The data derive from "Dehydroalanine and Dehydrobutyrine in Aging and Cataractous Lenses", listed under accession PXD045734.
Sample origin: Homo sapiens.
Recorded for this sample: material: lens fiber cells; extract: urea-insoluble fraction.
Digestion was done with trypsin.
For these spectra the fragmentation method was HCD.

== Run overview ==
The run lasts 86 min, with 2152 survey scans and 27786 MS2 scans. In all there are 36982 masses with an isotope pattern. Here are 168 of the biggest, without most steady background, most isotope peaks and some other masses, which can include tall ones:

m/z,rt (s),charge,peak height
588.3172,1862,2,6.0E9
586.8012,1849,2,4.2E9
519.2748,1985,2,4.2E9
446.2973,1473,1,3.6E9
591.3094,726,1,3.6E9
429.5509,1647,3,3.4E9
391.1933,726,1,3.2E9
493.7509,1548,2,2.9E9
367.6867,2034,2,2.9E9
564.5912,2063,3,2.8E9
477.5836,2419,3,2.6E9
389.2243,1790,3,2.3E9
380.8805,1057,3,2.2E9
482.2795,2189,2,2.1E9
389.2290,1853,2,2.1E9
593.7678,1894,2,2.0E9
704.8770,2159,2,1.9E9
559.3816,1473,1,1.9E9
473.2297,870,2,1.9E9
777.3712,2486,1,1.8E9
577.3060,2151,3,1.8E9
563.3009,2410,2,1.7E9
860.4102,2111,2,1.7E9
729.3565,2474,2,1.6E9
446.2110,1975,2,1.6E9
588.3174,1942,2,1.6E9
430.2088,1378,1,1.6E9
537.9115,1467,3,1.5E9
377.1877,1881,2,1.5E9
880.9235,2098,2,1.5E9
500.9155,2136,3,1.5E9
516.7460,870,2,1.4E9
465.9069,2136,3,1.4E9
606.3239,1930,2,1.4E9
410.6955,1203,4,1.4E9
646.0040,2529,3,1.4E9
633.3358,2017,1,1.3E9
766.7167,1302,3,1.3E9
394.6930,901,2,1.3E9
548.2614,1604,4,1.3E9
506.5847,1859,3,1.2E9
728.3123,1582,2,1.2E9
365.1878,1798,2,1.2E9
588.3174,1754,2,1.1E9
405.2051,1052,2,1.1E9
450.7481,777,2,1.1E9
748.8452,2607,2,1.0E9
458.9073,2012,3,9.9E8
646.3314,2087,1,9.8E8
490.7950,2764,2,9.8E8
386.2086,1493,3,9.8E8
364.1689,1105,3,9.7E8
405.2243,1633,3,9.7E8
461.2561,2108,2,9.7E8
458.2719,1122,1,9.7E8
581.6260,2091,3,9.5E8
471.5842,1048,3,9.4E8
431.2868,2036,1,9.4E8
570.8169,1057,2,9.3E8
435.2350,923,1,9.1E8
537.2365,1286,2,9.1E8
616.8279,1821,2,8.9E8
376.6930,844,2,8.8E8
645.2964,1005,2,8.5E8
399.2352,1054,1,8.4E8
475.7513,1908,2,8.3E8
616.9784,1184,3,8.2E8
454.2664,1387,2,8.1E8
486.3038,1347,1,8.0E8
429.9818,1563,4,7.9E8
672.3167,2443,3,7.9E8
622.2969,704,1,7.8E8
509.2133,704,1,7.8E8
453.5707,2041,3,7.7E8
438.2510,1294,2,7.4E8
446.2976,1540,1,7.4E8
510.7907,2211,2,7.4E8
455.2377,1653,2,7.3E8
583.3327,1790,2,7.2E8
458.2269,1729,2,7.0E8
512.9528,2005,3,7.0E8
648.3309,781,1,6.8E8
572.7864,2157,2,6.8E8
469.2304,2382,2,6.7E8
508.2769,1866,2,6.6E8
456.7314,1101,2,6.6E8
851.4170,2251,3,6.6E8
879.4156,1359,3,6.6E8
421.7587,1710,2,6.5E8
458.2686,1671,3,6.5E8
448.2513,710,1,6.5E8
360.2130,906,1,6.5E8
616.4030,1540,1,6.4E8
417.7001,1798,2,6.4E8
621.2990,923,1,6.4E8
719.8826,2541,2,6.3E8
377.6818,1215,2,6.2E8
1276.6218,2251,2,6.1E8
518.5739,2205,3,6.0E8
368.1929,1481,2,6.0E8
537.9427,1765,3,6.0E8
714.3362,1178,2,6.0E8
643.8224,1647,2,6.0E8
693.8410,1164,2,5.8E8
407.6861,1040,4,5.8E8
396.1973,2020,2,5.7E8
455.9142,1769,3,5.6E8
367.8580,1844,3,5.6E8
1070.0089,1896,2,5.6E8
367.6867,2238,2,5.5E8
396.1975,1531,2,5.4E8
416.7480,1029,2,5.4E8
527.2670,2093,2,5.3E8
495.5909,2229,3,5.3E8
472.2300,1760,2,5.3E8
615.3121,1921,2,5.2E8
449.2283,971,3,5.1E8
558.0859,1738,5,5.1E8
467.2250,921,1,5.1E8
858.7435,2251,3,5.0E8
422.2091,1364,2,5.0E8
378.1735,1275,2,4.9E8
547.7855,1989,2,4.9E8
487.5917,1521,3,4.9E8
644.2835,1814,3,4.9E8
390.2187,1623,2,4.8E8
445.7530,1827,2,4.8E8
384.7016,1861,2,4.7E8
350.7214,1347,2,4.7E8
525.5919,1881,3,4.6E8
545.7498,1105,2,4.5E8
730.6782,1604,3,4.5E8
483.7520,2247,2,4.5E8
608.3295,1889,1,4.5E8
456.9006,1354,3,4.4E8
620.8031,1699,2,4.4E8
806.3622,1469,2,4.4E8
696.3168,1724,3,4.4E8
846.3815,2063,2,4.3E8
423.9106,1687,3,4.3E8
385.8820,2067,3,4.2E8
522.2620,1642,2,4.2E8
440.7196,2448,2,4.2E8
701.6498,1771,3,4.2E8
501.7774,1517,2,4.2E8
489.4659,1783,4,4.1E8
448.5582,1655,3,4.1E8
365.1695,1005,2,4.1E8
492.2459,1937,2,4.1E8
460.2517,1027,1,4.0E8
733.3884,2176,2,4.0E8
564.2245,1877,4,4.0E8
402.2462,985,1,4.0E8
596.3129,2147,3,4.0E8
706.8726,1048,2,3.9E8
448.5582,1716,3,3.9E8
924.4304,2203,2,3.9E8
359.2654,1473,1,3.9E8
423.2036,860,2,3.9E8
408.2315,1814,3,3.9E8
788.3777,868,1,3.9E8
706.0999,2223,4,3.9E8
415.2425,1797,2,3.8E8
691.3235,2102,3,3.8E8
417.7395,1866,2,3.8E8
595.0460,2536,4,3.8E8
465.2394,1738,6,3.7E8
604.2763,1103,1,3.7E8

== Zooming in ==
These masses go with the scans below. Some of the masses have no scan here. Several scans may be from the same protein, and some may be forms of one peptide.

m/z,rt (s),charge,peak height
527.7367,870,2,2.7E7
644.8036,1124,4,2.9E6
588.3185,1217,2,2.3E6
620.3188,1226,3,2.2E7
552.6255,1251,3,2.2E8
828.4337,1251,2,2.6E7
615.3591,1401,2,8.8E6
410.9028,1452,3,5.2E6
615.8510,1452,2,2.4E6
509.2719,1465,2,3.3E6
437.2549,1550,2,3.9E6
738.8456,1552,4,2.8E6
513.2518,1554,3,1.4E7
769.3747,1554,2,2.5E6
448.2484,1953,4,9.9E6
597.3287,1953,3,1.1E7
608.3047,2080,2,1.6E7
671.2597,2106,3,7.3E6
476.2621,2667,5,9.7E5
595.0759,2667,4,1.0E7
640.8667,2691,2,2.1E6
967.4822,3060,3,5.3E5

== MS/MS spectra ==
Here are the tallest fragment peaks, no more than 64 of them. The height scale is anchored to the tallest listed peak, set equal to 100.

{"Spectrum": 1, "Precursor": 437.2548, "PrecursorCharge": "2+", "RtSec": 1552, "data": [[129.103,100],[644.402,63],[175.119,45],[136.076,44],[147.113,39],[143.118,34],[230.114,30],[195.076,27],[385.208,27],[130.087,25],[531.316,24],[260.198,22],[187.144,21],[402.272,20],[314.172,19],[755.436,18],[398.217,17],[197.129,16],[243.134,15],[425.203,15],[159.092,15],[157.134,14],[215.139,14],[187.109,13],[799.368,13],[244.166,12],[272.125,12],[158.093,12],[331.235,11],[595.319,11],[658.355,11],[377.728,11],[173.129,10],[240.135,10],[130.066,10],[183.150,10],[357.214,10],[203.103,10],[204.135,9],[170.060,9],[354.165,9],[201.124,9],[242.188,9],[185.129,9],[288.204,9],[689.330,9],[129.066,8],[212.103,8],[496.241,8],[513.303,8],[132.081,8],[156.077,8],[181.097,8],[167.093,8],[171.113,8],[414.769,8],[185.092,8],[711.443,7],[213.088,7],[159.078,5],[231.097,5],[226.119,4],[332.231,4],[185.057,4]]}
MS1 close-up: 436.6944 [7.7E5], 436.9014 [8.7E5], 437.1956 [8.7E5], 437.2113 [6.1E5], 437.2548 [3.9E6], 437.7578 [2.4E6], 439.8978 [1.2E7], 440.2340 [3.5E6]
Interpreted peaks:
  129.103 y1-18
  130.087 y1-17
  147.113 y1
  212.103 b2-18
  213.088 b2-17
  230.114 b2
  242.188 y2-18
  260.198 y2
  272.125 Q[+0.9840]AA internal
  314.172 LQ[+0.9840]A internal
  331.235 y3
  385.208 LQ[+0.9840]AA internal
  402.272 y4
  531.316 y5
  644.402 y6
  755.436 y7-17
Candidate: TQLQ[+0.9840]AAIK
Chance of being right: 98%

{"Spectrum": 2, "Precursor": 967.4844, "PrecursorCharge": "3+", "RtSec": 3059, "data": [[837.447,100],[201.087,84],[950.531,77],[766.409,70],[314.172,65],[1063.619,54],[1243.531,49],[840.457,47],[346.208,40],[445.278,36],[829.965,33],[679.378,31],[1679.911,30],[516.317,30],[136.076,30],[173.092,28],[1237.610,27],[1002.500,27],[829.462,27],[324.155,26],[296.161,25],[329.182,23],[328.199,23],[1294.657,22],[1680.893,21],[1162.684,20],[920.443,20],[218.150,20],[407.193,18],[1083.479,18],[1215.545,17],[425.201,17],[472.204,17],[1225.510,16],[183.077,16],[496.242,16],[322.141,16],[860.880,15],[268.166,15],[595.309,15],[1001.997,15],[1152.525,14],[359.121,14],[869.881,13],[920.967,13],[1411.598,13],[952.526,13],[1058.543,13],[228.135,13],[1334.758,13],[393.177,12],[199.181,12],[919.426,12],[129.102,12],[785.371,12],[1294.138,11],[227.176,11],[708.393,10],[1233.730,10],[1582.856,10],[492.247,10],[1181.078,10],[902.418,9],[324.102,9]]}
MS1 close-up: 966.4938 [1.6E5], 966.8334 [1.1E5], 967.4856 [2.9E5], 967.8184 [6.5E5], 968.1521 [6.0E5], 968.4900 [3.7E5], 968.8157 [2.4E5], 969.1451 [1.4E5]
Interpreted peaks:
  129.102 y1-18
  136.076 imm Y
  173.092 a2
  183.077 b2-18
  199.181 IL-28 internal
  201.087 b2
  218.150 y2
  227.176 IL internal
  228.135 LN internal
  296.161 b3-18
  314.172 b3
  322.141 ASY internal
  324.102 YC[+57.0215] internal
  328.199 y3-18
  329.182 y3-17
  346.208 y3
  359.121 NDE internal
  393.177 ASYA internal
  445.278 y4
  472.204 LNDE internal
  516.317 y5
  679.378 y6
  766.409 y7
  785.371 b7
  837.447 y8
  840.457 y16(2+)
  950.531 y9
  1001.997 y18(2+)
  1002.500 y18(2+) iso1
  1058.543 y19(2+)
  1063.619 y10
  1162.684 y11
  1233.730 y12
  1237.610 y22(2+)
  1294.138 y23(2+)
  1334.758 y13
  1582.856 y15
  1679.911 y16
Candidate: EAILNDEIYC[+57.0215]PPETAVLLASYAVQAK + a sodium ion in place of a proton (+21.982 Da) (site open)
Chance of being right: 90%

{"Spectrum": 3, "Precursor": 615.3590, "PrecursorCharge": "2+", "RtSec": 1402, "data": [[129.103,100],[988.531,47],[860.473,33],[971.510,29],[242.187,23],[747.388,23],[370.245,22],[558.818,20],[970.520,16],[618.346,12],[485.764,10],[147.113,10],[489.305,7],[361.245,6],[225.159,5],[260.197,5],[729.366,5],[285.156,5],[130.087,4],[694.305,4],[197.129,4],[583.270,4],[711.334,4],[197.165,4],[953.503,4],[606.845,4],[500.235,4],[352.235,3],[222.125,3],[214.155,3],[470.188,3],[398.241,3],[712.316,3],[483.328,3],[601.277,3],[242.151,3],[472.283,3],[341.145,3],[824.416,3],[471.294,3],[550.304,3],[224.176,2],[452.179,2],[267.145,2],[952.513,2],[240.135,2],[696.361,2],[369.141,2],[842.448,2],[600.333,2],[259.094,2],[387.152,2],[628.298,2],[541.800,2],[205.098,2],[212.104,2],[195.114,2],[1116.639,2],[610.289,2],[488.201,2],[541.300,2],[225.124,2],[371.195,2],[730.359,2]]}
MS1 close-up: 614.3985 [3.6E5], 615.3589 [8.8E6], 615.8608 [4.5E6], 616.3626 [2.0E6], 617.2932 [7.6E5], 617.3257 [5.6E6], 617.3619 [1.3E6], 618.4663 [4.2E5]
Interpreted peaks:
  129.103 y1-18
  130.087 y1-17
  147.113 y1
  214.155 QI-28 internal
  224.176 b2-18
  225.159 b2-17
  242.151 QI internal
  242.187 b2
  259.094 EE internal
  260.197 y2
  352.235 b3-18
  361.245 y3
  369.141 EEQ-18 internal
  370.245 b3
  371.195 QIE internal
  387.152 EEQ internal
  471.294 y4-18
  483.328 b4
  485.764 b8(2+)
  488.201 EEQT internal
  489.305 y4
  500.235 QIEE internal
  550.304 y9-17(2+)
  558.818 y9(2+)
  600.333 y5-18
  606.845 prec-17(2+)
  618.346 y5
  730.359 y6-17
  747.388 y6
  860.473 y7
  952.513 b8-18
  953.503 b8-17
  970.520 b8
  971.510 y8-17
  988.531 y8
Candidate: LKQIEEQTIK
Chance of being right: 99%

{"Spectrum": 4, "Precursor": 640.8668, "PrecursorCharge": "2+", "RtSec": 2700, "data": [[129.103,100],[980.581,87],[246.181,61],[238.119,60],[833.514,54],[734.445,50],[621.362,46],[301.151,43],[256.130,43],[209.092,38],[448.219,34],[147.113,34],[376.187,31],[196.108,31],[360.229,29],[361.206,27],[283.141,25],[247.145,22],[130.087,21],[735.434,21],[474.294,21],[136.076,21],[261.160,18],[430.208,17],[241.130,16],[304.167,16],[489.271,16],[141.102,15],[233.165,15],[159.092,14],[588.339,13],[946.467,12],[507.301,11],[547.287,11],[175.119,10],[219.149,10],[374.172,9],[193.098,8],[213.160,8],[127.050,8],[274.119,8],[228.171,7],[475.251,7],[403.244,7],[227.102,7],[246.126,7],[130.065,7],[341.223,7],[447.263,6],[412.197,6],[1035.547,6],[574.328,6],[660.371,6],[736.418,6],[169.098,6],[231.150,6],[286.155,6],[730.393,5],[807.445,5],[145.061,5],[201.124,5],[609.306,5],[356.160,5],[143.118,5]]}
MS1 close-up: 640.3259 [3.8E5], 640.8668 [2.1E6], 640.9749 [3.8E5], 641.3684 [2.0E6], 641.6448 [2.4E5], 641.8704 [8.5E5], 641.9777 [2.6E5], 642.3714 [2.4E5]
Interpreted peaks:
  129.103 y1-18
  130.087 y1-17
  145.061 a1
  147.113 y1
  213.160 VI internal
  219.149 FV-28 internal
  228.171 y2-18
  233.165 IF-28 internal
  246.181 y2
  247.145 FV internal
  261.160 IF internal
  283.141 b2-18
  301.151 b2
  360.229 FVI internal
  361.206 y3
  376.187 FLD internal
  430.208 b3-18
  448.219 b3
  474.294 y4
  489.271 IFLD internal
  507.301 FVIF internal
  547.287 b4
  621.362 y5
  660.371 b5
  734.445 y6
  807.445 b6
  833.514 y7
  980.581 y8
  1035.547 b8
Candidate: [+57.0215]-DKFVIFLDVK
Chance of being right: 65%
Alternative assignments: DK[+57.0215]FVIFLDVK, probability 5%; D[+57.0215]KFVIFLDVK, probability 5%

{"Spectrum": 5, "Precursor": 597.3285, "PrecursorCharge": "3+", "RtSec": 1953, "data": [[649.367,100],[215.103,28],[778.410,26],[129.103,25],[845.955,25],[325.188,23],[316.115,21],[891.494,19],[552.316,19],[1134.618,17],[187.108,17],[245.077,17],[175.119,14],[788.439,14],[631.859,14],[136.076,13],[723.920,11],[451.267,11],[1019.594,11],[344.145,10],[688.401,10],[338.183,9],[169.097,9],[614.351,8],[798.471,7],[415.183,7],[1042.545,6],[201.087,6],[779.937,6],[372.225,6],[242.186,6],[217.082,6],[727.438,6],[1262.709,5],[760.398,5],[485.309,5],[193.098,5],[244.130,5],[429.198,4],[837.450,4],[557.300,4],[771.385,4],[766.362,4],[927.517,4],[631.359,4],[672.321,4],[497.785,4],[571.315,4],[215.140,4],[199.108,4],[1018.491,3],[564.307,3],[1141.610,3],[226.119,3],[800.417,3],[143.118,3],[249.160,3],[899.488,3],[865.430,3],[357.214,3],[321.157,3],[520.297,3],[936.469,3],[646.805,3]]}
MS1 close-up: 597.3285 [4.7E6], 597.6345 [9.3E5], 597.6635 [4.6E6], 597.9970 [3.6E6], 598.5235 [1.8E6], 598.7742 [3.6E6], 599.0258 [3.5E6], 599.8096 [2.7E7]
Interpreted peaks:
  136.076 imm Y
  175.119 y1
  187.108 a2
  199.108 PT internal
  201.087 EA internal
  215.103 b2
  215.140 TL internal
  217.082 DE-28 internal
  242.186 LK internal
  244.130 KD internal
  245.077 DE internal
  316.115 DEA internal
  321.157 y2-17
  325.188 y5(2+)
  338.183 y2
  344.145 b3
  357.214 LKD internal
  372.225 KDK internal
  415.183 b4
  429.198 DEAL internal
  451.267 y3
  485.309 LKDK internal
  497.785 b9-18(2+)
  552.316 y4
  564.307 y14(3+)
  571.315 b10(2+)
  631.359 y5-18
  631.859 y10(2+)
  649.367 y5
  688.401 y11(2+)
  723.920 y12(2+)
  760.398 y6-18
  771.385 b7
  778.410 y6
  788.439 y13(2+)
  845.955 y14(2+)
  891.494 y7
  899.488 b8
  1019.594 y8
  1134.618 y9
  1141.610 b10
  1262.709 y10
Candidate: VDEALKDKLEPTLYR
Chance of being right: 99%

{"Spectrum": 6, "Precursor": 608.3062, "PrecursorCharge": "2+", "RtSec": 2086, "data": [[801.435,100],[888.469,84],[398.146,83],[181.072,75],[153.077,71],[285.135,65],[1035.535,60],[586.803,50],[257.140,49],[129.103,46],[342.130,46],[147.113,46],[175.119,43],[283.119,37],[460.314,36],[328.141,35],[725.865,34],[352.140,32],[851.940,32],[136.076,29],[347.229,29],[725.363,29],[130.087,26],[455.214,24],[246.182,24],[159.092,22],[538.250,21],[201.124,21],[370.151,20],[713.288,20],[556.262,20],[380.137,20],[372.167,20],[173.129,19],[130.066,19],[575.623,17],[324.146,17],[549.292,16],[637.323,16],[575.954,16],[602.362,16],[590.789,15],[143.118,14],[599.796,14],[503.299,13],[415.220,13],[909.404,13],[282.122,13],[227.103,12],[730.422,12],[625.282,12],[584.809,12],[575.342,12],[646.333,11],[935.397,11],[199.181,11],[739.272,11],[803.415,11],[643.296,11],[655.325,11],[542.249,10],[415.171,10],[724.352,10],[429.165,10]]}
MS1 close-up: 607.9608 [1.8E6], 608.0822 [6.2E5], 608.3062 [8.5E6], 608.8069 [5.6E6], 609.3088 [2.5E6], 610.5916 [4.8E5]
Interpreted peaks:
  129.103 y1-18
  130.087 y1-17
  147.113 y1
  153.077 a1
  181.072 b1
  246.182 y2
  328.141 b2
  342.130 PED internal
  347.229 y3
  415.171 b3
  429.165 SPED internal
  455.214 PEDL internal
  460.314 y4
  556.262 PEDLT internal
  575.342 y5
  599.796 prec-17(2+)
  801.435 y7
  888.469 y8
  1035.535 y9
Candidate: [+43.0058]-HFSPEDLTVK
Chance of being right: 90%

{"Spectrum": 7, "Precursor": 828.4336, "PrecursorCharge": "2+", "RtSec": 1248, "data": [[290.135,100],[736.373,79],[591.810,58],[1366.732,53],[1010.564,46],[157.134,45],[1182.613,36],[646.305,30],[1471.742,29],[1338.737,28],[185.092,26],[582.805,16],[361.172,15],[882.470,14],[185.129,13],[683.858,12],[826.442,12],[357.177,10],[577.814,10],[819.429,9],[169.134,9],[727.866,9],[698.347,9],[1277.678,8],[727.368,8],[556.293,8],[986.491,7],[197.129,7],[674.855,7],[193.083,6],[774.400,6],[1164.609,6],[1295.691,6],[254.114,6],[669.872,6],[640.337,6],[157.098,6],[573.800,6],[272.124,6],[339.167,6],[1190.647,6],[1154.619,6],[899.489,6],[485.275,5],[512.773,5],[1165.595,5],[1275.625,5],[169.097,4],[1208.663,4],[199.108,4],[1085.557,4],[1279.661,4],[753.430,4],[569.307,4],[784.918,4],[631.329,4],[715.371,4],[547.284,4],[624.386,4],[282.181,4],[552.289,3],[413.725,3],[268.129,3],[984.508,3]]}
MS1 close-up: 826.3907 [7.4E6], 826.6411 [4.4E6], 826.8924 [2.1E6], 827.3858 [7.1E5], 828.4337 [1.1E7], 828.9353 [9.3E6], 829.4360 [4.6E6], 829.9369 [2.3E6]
Interpreted peaks:
  157.098 PS-28 internal
  157.134 a2
  169.097 AP internal
  169.134 PV-28 internal
  185.092 PS internal
  185.129 b2
  193.083 y2
  197.129 PV internal
  199.108 PT internal
  272.124 y3-18
  282.181 b3
  290.135 y3
  357.177 PTSA internal
  361.172 y4
  569.307 PVSRE internal
  624.386 b6
  646.305 y7
  698.347 PVSREE internal
  727.368 y14-18(2+)
  727.866 y14-17(2+)
  736.373 y14(2+)
  753.430 b7
  774.400 y8
  819.429 prec-18(2+)
  882.470 b8
  1010.564 b9
  1190.647 b11-18
  1208.663 b11
  1275.625 y12
  1277.678 b12-18
  1295.691 b12
  1338.737 a13
  1366.732 b13
  1471.742 y14
Candidate: AIPVSREEKPTSAPSS
Chance of being right: 99%

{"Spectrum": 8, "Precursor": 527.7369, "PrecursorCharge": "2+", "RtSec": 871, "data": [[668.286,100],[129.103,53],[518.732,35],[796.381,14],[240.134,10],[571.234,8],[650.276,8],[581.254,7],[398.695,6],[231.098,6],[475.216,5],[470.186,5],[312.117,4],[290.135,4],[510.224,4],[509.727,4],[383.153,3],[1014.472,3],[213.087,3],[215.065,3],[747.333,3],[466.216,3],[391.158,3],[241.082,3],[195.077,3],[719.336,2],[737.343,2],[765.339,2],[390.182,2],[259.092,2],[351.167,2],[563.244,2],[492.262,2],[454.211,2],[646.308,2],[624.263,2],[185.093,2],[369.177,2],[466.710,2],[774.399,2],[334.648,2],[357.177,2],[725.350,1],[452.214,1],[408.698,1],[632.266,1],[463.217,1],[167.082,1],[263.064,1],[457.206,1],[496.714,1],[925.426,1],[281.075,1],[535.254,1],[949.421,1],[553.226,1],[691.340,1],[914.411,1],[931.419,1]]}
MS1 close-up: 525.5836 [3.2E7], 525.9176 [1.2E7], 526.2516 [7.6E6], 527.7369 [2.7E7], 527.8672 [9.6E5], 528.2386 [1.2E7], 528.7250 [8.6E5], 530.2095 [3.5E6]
Interpreted peaks: nothing assigned
Candidate: no reliable match

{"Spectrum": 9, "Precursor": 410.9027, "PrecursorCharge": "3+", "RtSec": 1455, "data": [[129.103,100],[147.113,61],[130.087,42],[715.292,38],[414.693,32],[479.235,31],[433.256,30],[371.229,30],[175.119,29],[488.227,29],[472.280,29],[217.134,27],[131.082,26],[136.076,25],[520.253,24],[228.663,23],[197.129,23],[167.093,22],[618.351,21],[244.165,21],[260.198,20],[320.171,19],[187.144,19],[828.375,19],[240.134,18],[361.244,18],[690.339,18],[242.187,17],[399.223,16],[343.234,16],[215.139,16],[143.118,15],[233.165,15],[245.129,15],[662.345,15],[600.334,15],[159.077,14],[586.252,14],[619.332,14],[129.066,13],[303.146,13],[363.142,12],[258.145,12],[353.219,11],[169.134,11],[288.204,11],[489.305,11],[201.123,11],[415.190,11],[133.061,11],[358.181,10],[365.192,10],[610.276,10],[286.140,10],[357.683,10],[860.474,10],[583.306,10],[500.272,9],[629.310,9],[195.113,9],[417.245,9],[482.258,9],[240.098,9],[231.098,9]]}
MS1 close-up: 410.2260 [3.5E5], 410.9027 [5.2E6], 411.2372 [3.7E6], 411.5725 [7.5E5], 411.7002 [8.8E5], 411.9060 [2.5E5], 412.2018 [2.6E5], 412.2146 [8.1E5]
Compared with scan 3, this peptide measures about 0.98 Da heavier. Shared peaks include that scan's b2, y1, y2, y3, y4, y5 and y7. Shifted by that mass: that scan's b3 to 371.229.
Interpreted peaks:
  129.103 y1-18
  130.087 y1-17
  147.113 y1
  242.187 b2
  260.198 y2
  343.234 a3
  353.219 b3-18
  361.244 y3
  365.192 y6-18(2+)
  371.229 b3
  472.280 y4-17
  489.305 y4
  500.272 KQ[+0.9840]IE internal
  600.334 y5-18
  618.351 y5
  860.474 y7
Candidate: LKQ[+0.9840]IEEQTIK
Chance of being right: 98%

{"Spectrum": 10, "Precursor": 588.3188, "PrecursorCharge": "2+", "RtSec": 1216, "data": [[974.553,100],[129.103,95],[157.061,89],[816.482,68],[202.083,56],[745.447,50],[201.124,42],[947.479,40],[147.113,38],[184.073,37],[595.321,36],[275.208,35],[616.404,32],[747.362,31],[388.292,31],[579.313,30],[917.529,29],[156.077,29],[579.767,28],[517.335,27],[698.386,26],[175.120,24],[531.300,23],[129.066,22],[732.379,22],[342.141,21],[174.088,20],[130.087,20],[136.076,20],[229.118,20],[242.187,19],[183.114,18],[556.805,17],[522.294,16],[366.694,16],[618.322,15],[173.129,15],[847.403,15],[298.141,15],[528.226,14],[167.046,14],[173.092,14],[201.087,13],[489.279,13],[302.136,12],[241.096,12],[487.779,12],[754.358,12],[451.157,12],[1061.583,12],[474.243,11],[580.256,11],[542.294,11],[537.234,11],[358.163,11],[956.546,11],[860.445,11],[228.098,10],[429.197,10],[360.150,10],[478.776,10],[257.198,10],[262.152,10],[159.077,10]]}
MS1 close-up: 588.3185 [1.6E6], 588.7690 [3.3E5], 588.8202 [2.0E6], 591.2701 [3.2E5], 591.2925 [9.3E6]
Interpreted peaks:
  129.103 y1-18
  130.087 y1-17
  147.113 y1
  159.077 GT internal
  173.092 TA internal
  174.088 a2
  184.073 b2-18
  201.087 AE internal
  201.124 EV-28 internal
  202.083 b2
  229.118 EV internal
  241.096 b3-18
  242.187 LK internal
  257.198 y2-18
  275.208 y2
  302.136 TAE internal
  342.141 b4-18
  358.163 EVE internal
  360.150 b4
  388.292 y3
  429.197 AEVE internal
  478.776 y9-18(2+)
  487.779 y9(2+)
  517.335 y4
  522.294 y10-18(2+)
  531.300 y10(2+)
  579.313 prec-18(2+)
  616.404 y5
  745.447 y6
  816.482 y7
  917.529 y8
  956.546 y9-18
  974.553 y9
  1061.583 y10
Candidate: [+57.0215]-GSGTAEVELKK
Chance of being right: 85%

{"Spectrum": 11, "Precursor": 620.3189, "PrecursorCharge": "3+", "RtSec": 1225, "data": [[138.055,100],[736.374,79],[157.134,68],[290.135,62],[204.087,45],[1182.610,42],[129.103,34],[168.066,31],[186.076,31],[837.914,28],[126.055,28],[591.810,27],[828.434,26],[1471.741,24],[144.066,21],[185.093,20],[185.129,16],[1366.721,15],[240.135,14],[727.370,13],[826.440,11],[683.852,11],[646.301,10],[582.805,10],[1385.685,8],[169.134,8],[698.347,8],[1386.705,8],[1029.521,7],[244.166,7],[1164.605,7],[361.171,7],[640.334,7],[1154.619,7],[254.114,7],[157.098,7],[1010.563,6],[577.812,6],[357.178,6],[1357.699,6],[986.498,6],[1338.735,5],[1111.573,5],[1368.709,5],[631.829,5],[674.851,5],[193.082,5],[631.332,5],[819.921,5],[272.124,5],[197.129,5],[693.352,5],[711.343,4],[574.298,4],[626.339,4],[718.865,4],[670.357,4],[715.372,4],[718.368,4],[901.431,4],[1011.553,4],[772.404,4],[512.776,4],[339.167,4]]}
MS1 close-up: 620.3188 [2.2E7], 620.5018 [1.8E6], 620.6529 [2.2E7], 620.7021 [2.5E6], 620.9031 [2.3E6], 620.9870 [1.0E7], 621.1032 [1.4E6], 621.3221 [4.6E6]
Interpreted peaks:
  157.134 a2
  185.129 b2
  193.082 y2
  272.124 y3-18
  290.135 y3
  361.171 y4
  837.914 y14(2+)
  1010.563 b9
Candidate: AIPVSREEKPTS[+203.0794]APSS
Chance of being right: 20%
Alternative assignments: AIPVS[+203.0794]REEKPTSAPSS, probability 10%; AIPVSREEKPT[+203.0794]SAPSS, probability 5%

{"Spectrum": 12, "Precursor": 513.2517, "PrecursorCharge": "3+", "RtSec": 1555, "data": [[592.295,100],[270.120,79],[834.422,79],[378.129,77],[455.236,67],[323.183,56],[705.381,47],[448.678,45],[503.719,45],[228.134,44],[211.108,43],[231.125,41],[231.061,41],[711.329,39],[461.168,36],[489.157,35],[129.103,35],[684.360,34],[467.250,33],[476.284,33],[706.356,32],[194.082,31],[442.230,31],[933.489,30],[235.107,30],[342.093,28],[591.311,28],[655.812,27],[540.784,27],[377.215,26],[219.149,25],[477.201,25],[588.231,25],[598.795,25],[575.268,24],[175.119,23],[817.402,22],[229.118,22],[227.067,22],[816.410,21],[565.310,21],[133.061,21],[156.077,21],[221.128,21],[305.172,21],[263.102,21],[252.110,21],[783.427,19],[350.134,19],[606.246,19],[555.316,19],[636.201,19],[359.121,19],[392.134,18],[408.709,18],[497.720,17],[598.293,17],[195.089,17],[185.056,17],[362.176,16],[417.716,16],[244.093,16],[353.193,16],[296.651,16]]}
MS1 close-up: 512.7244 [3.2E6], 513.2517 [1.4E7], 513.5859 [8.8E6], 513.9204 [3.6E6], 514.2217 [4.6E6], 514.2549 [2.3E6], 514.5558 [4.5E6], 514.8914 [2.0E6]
Interpreted peaks:
  133.061 y1
  195.089 HG internal
  211.108 b2-17
  228.134 b2
  229.118 VE internal
  231.061 DD internal
  235.107 DF-28 internal
  244.093 QD internal
  252.110 y2-18
  263.102 DF internal
  270.120 y2
  296.651 y5(2+)
  323.183 HGK internal
  353.193 y6(2+)
  359.121 QDD internal
  378.129 DDF internal
  408.709 y7-18(2+)
  417.716 y7(2+)
  455.236 y4
  467.250 y8(2+)
  477.201 DDFV internal
  540.784 y9(2+)
  575.268 y5-17
  588.231 b5-17
  592.295 y5
  598.293 y10(2+)
  598.795 y10(2+) iso1
  655.812 y11(2+)
  705.381 y6
  711.329 y12-17(2+)
  816.410 y7-18
  817.402 y7-17
  834.422 y7
  933.489 y8
Candidate: VQDDFVEIHGKHN
Chance of being right: 99%

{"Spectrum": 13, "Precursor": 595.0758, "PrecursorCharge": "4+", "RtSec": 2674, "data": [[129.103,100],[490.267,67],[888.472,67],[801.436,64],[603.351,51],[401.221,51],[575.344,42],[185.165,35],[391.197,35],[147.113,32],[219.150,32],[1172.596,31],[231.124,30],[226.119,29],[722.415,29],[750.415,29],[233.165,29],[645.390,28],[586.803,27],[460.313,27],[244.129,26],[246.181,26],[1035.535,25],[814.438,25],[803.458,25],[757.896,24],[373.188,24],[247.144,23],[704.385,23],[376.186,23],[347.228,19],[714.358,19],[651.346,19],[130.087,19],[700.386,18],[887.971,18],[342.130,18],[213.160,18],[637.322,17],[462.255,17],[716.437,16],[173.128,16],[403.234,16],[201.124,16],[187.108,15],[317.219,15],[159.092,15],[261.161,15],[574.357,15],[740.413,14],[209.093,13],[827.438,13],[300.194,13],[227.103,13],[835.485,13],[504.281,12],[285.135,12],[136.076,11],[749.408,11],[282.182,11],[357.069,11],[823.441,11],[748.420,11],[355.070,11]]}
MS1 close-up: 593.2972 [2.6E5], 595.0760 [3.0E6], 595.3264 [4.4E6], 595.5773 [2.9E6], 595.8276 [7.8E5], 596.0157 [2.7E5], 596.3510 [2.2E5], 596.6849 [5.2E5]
Compared with scan 6, this peptide measures about 1161.68 Da heavier. Recurring here: scan 6's y1, y2, y3, y4, y5, y7, y8 and y9.
Interpreted peaks:
  129.103 y1-18
  130.087 y1-17
  147.113 y1
  173.128 TV-28 internal
  201.124 TV internal
  219.150 FV-28 internal
  226.119 b2-18
  227.103 b2-17
  233.165 IF-28 internal
  244.129 b2
  246.181 y2
  247.144 FV internal
  261.161 IF internal
  285.135 HF internal
  342.130 PED internal
  347.228 y3
  373.188 b3-18
  376.186 FLD internal
  391.197 b3
  401.221 y7(2+)
  460.313 y4
  490.267 b4
  575.344 y5
  586.803 y10(2+)
  603.351 b5
  700.386 y12(2+)
  704.385 y6
  750.415 b6
  757.896 y13(2+)
  801.436 y7
  814.438 y14(2+)
  887.971 y15(2+)
  888.472 y8
  1035.535 y9
  1172.596 y10
Candidate: DKFVIFLDVKHFSPEDLTVK
Chance of being right: 99%
Probable co-eluting peptide: VISVILGEATSAASAVAVK (3+, m/z 596.01): b2 213.160, b3 300.194, y3 317.219, y6 574.357, y7 645.390, y9 803.458

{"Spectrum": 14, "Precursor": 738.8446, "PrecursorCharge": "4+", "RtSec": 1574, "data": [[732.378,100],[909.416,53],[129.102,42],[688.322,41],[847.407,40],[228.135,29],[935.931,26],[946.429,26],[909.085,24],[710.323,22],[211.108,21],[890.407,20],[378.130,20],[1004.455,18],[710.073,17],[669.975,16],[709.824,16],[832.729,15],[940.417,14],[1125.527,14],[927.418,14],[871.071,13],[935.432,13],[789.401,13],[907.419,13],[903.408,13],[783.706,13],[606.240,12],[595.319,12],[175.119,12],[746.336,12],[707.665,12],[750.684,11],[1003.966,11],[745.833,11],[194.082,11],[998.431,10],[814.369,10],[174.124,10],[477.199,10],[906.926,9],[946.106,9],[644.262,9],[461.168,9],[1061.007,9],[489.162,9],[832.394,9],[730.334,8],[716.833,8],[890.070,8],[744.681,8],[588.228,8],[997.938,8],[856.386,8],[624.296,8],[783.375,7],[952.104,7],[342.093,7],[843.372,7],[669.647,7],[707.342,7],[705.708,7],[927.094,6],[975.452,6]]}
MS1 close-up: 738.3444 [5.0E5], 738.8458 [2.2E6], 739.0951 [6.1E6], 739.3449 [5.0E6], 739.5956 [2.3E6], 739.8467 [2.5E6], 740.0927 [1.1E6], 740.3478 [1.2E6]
Interpreted peaks:
  175.119 y1
  211.108 b2-17
  228.135 b2
  378.130 DDF internal
  477.199 DDFV internal
  588.228 b5-17
  595.319 y5
  669.647 y16(3+)
  688.322 y11(2+)
  707.342 y17(3+)
  732.378 y6
  783.375 y19(3+)
  783.706 y19(3+) iso1
  832.394 y20(3+)
  832.729 y20(3+) iso1
  847.407 y7
  906.926 y14(2+)
  909.085 y22(3+)
  909.416 y22(3+) iso1
  935.432 y15(2+)
  935.931 y15(2+) iso1
  1003.966 y16(2+)
Candidate: VQDDFVEIHGK[+58.0055]HNERQDDHGYISR
Chance of being right: 70%

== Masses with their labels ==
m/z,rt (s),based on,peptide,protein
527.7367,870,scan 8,unknown,-
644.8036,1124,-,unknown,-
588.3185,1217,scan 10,[+57.0215]-GSGTAEVELKK,PKM
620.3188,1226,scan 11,AIPVSREEKPTS[+203.0794]APSS (only a guess),"CRYAA, if the peptide is right"
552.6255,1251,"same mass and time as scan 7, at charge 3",AIPVSREEKPTSAPSS,CRYAA
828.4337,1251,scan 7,AIPVSREEKPTSAPSS,CRYAA
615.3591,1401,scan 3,LKQIEEQTIK,RDX
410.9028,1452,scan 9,LKQ[+0.9840]IEEQTIK,RDX
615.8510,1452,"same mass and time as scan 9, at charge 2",LKQ[+0.9840]IEEQTIK,RDX
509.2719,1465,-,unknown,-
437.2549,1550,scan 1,TQLQ[+0.9840]AAIK,SMCO3
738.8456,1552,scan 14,VQDDFVEIHGK[+58.0055]HNERQDDHGYISR (uncertain),"CRYAA, if the peptide is right"
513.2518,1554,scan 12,VQDDFVEIHGKHN,CRYAA
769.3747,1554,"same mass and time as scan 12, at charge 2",VQDDFVEIHGKHN,CRYAA
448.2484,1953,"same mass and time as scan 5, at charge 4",VDEALKDKLEPTLYR,SMCO3
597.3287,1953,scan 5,VDEALKDKLEPTLYR,SMCO3
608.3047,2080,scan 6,[+43.0058]-HFSPEDLTVK,CRYAA
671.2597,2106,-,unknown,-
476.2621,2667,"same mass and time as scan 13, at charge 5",DKFVIFLDVKHFSPEDLTVK,CRYAA
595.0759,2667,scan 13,DKFVIFLDVKHFSPEDLTVK,CRYAA
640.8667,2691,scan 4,[+57.0215]-DKFVIFLDVK (uncertain),"CRYAA, if the peptide is right"
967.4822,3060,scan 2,"EAILNDEIYC[+57.0215]PPETAVLLASYAVQAK plus a sodium ion in place of a proton (+21.982 Da), site not determined",RDX

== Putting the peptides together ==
- Scans 1 and 5: 2 peptides of Single-pass membrane and coiled-coil domain-containing protein 3 (SMCO3, A2RU48). These scans cover residues 83-97 and 186-193 of its 225 residues.
- Scans 2, 3 and 9: 2 peptides of Radixin (RDX, P35241). These scans cover residues 108-133 and 351-360 of its 583 residues.
- Scans 6, 7, 12 and 13: 4 peptides of Alpha-crystallin A chain (CRYAA, P02489). These scans cover residues 69-101 and 158-173 of its 173 residues. Scans 4, 11 and 14 may belong here too.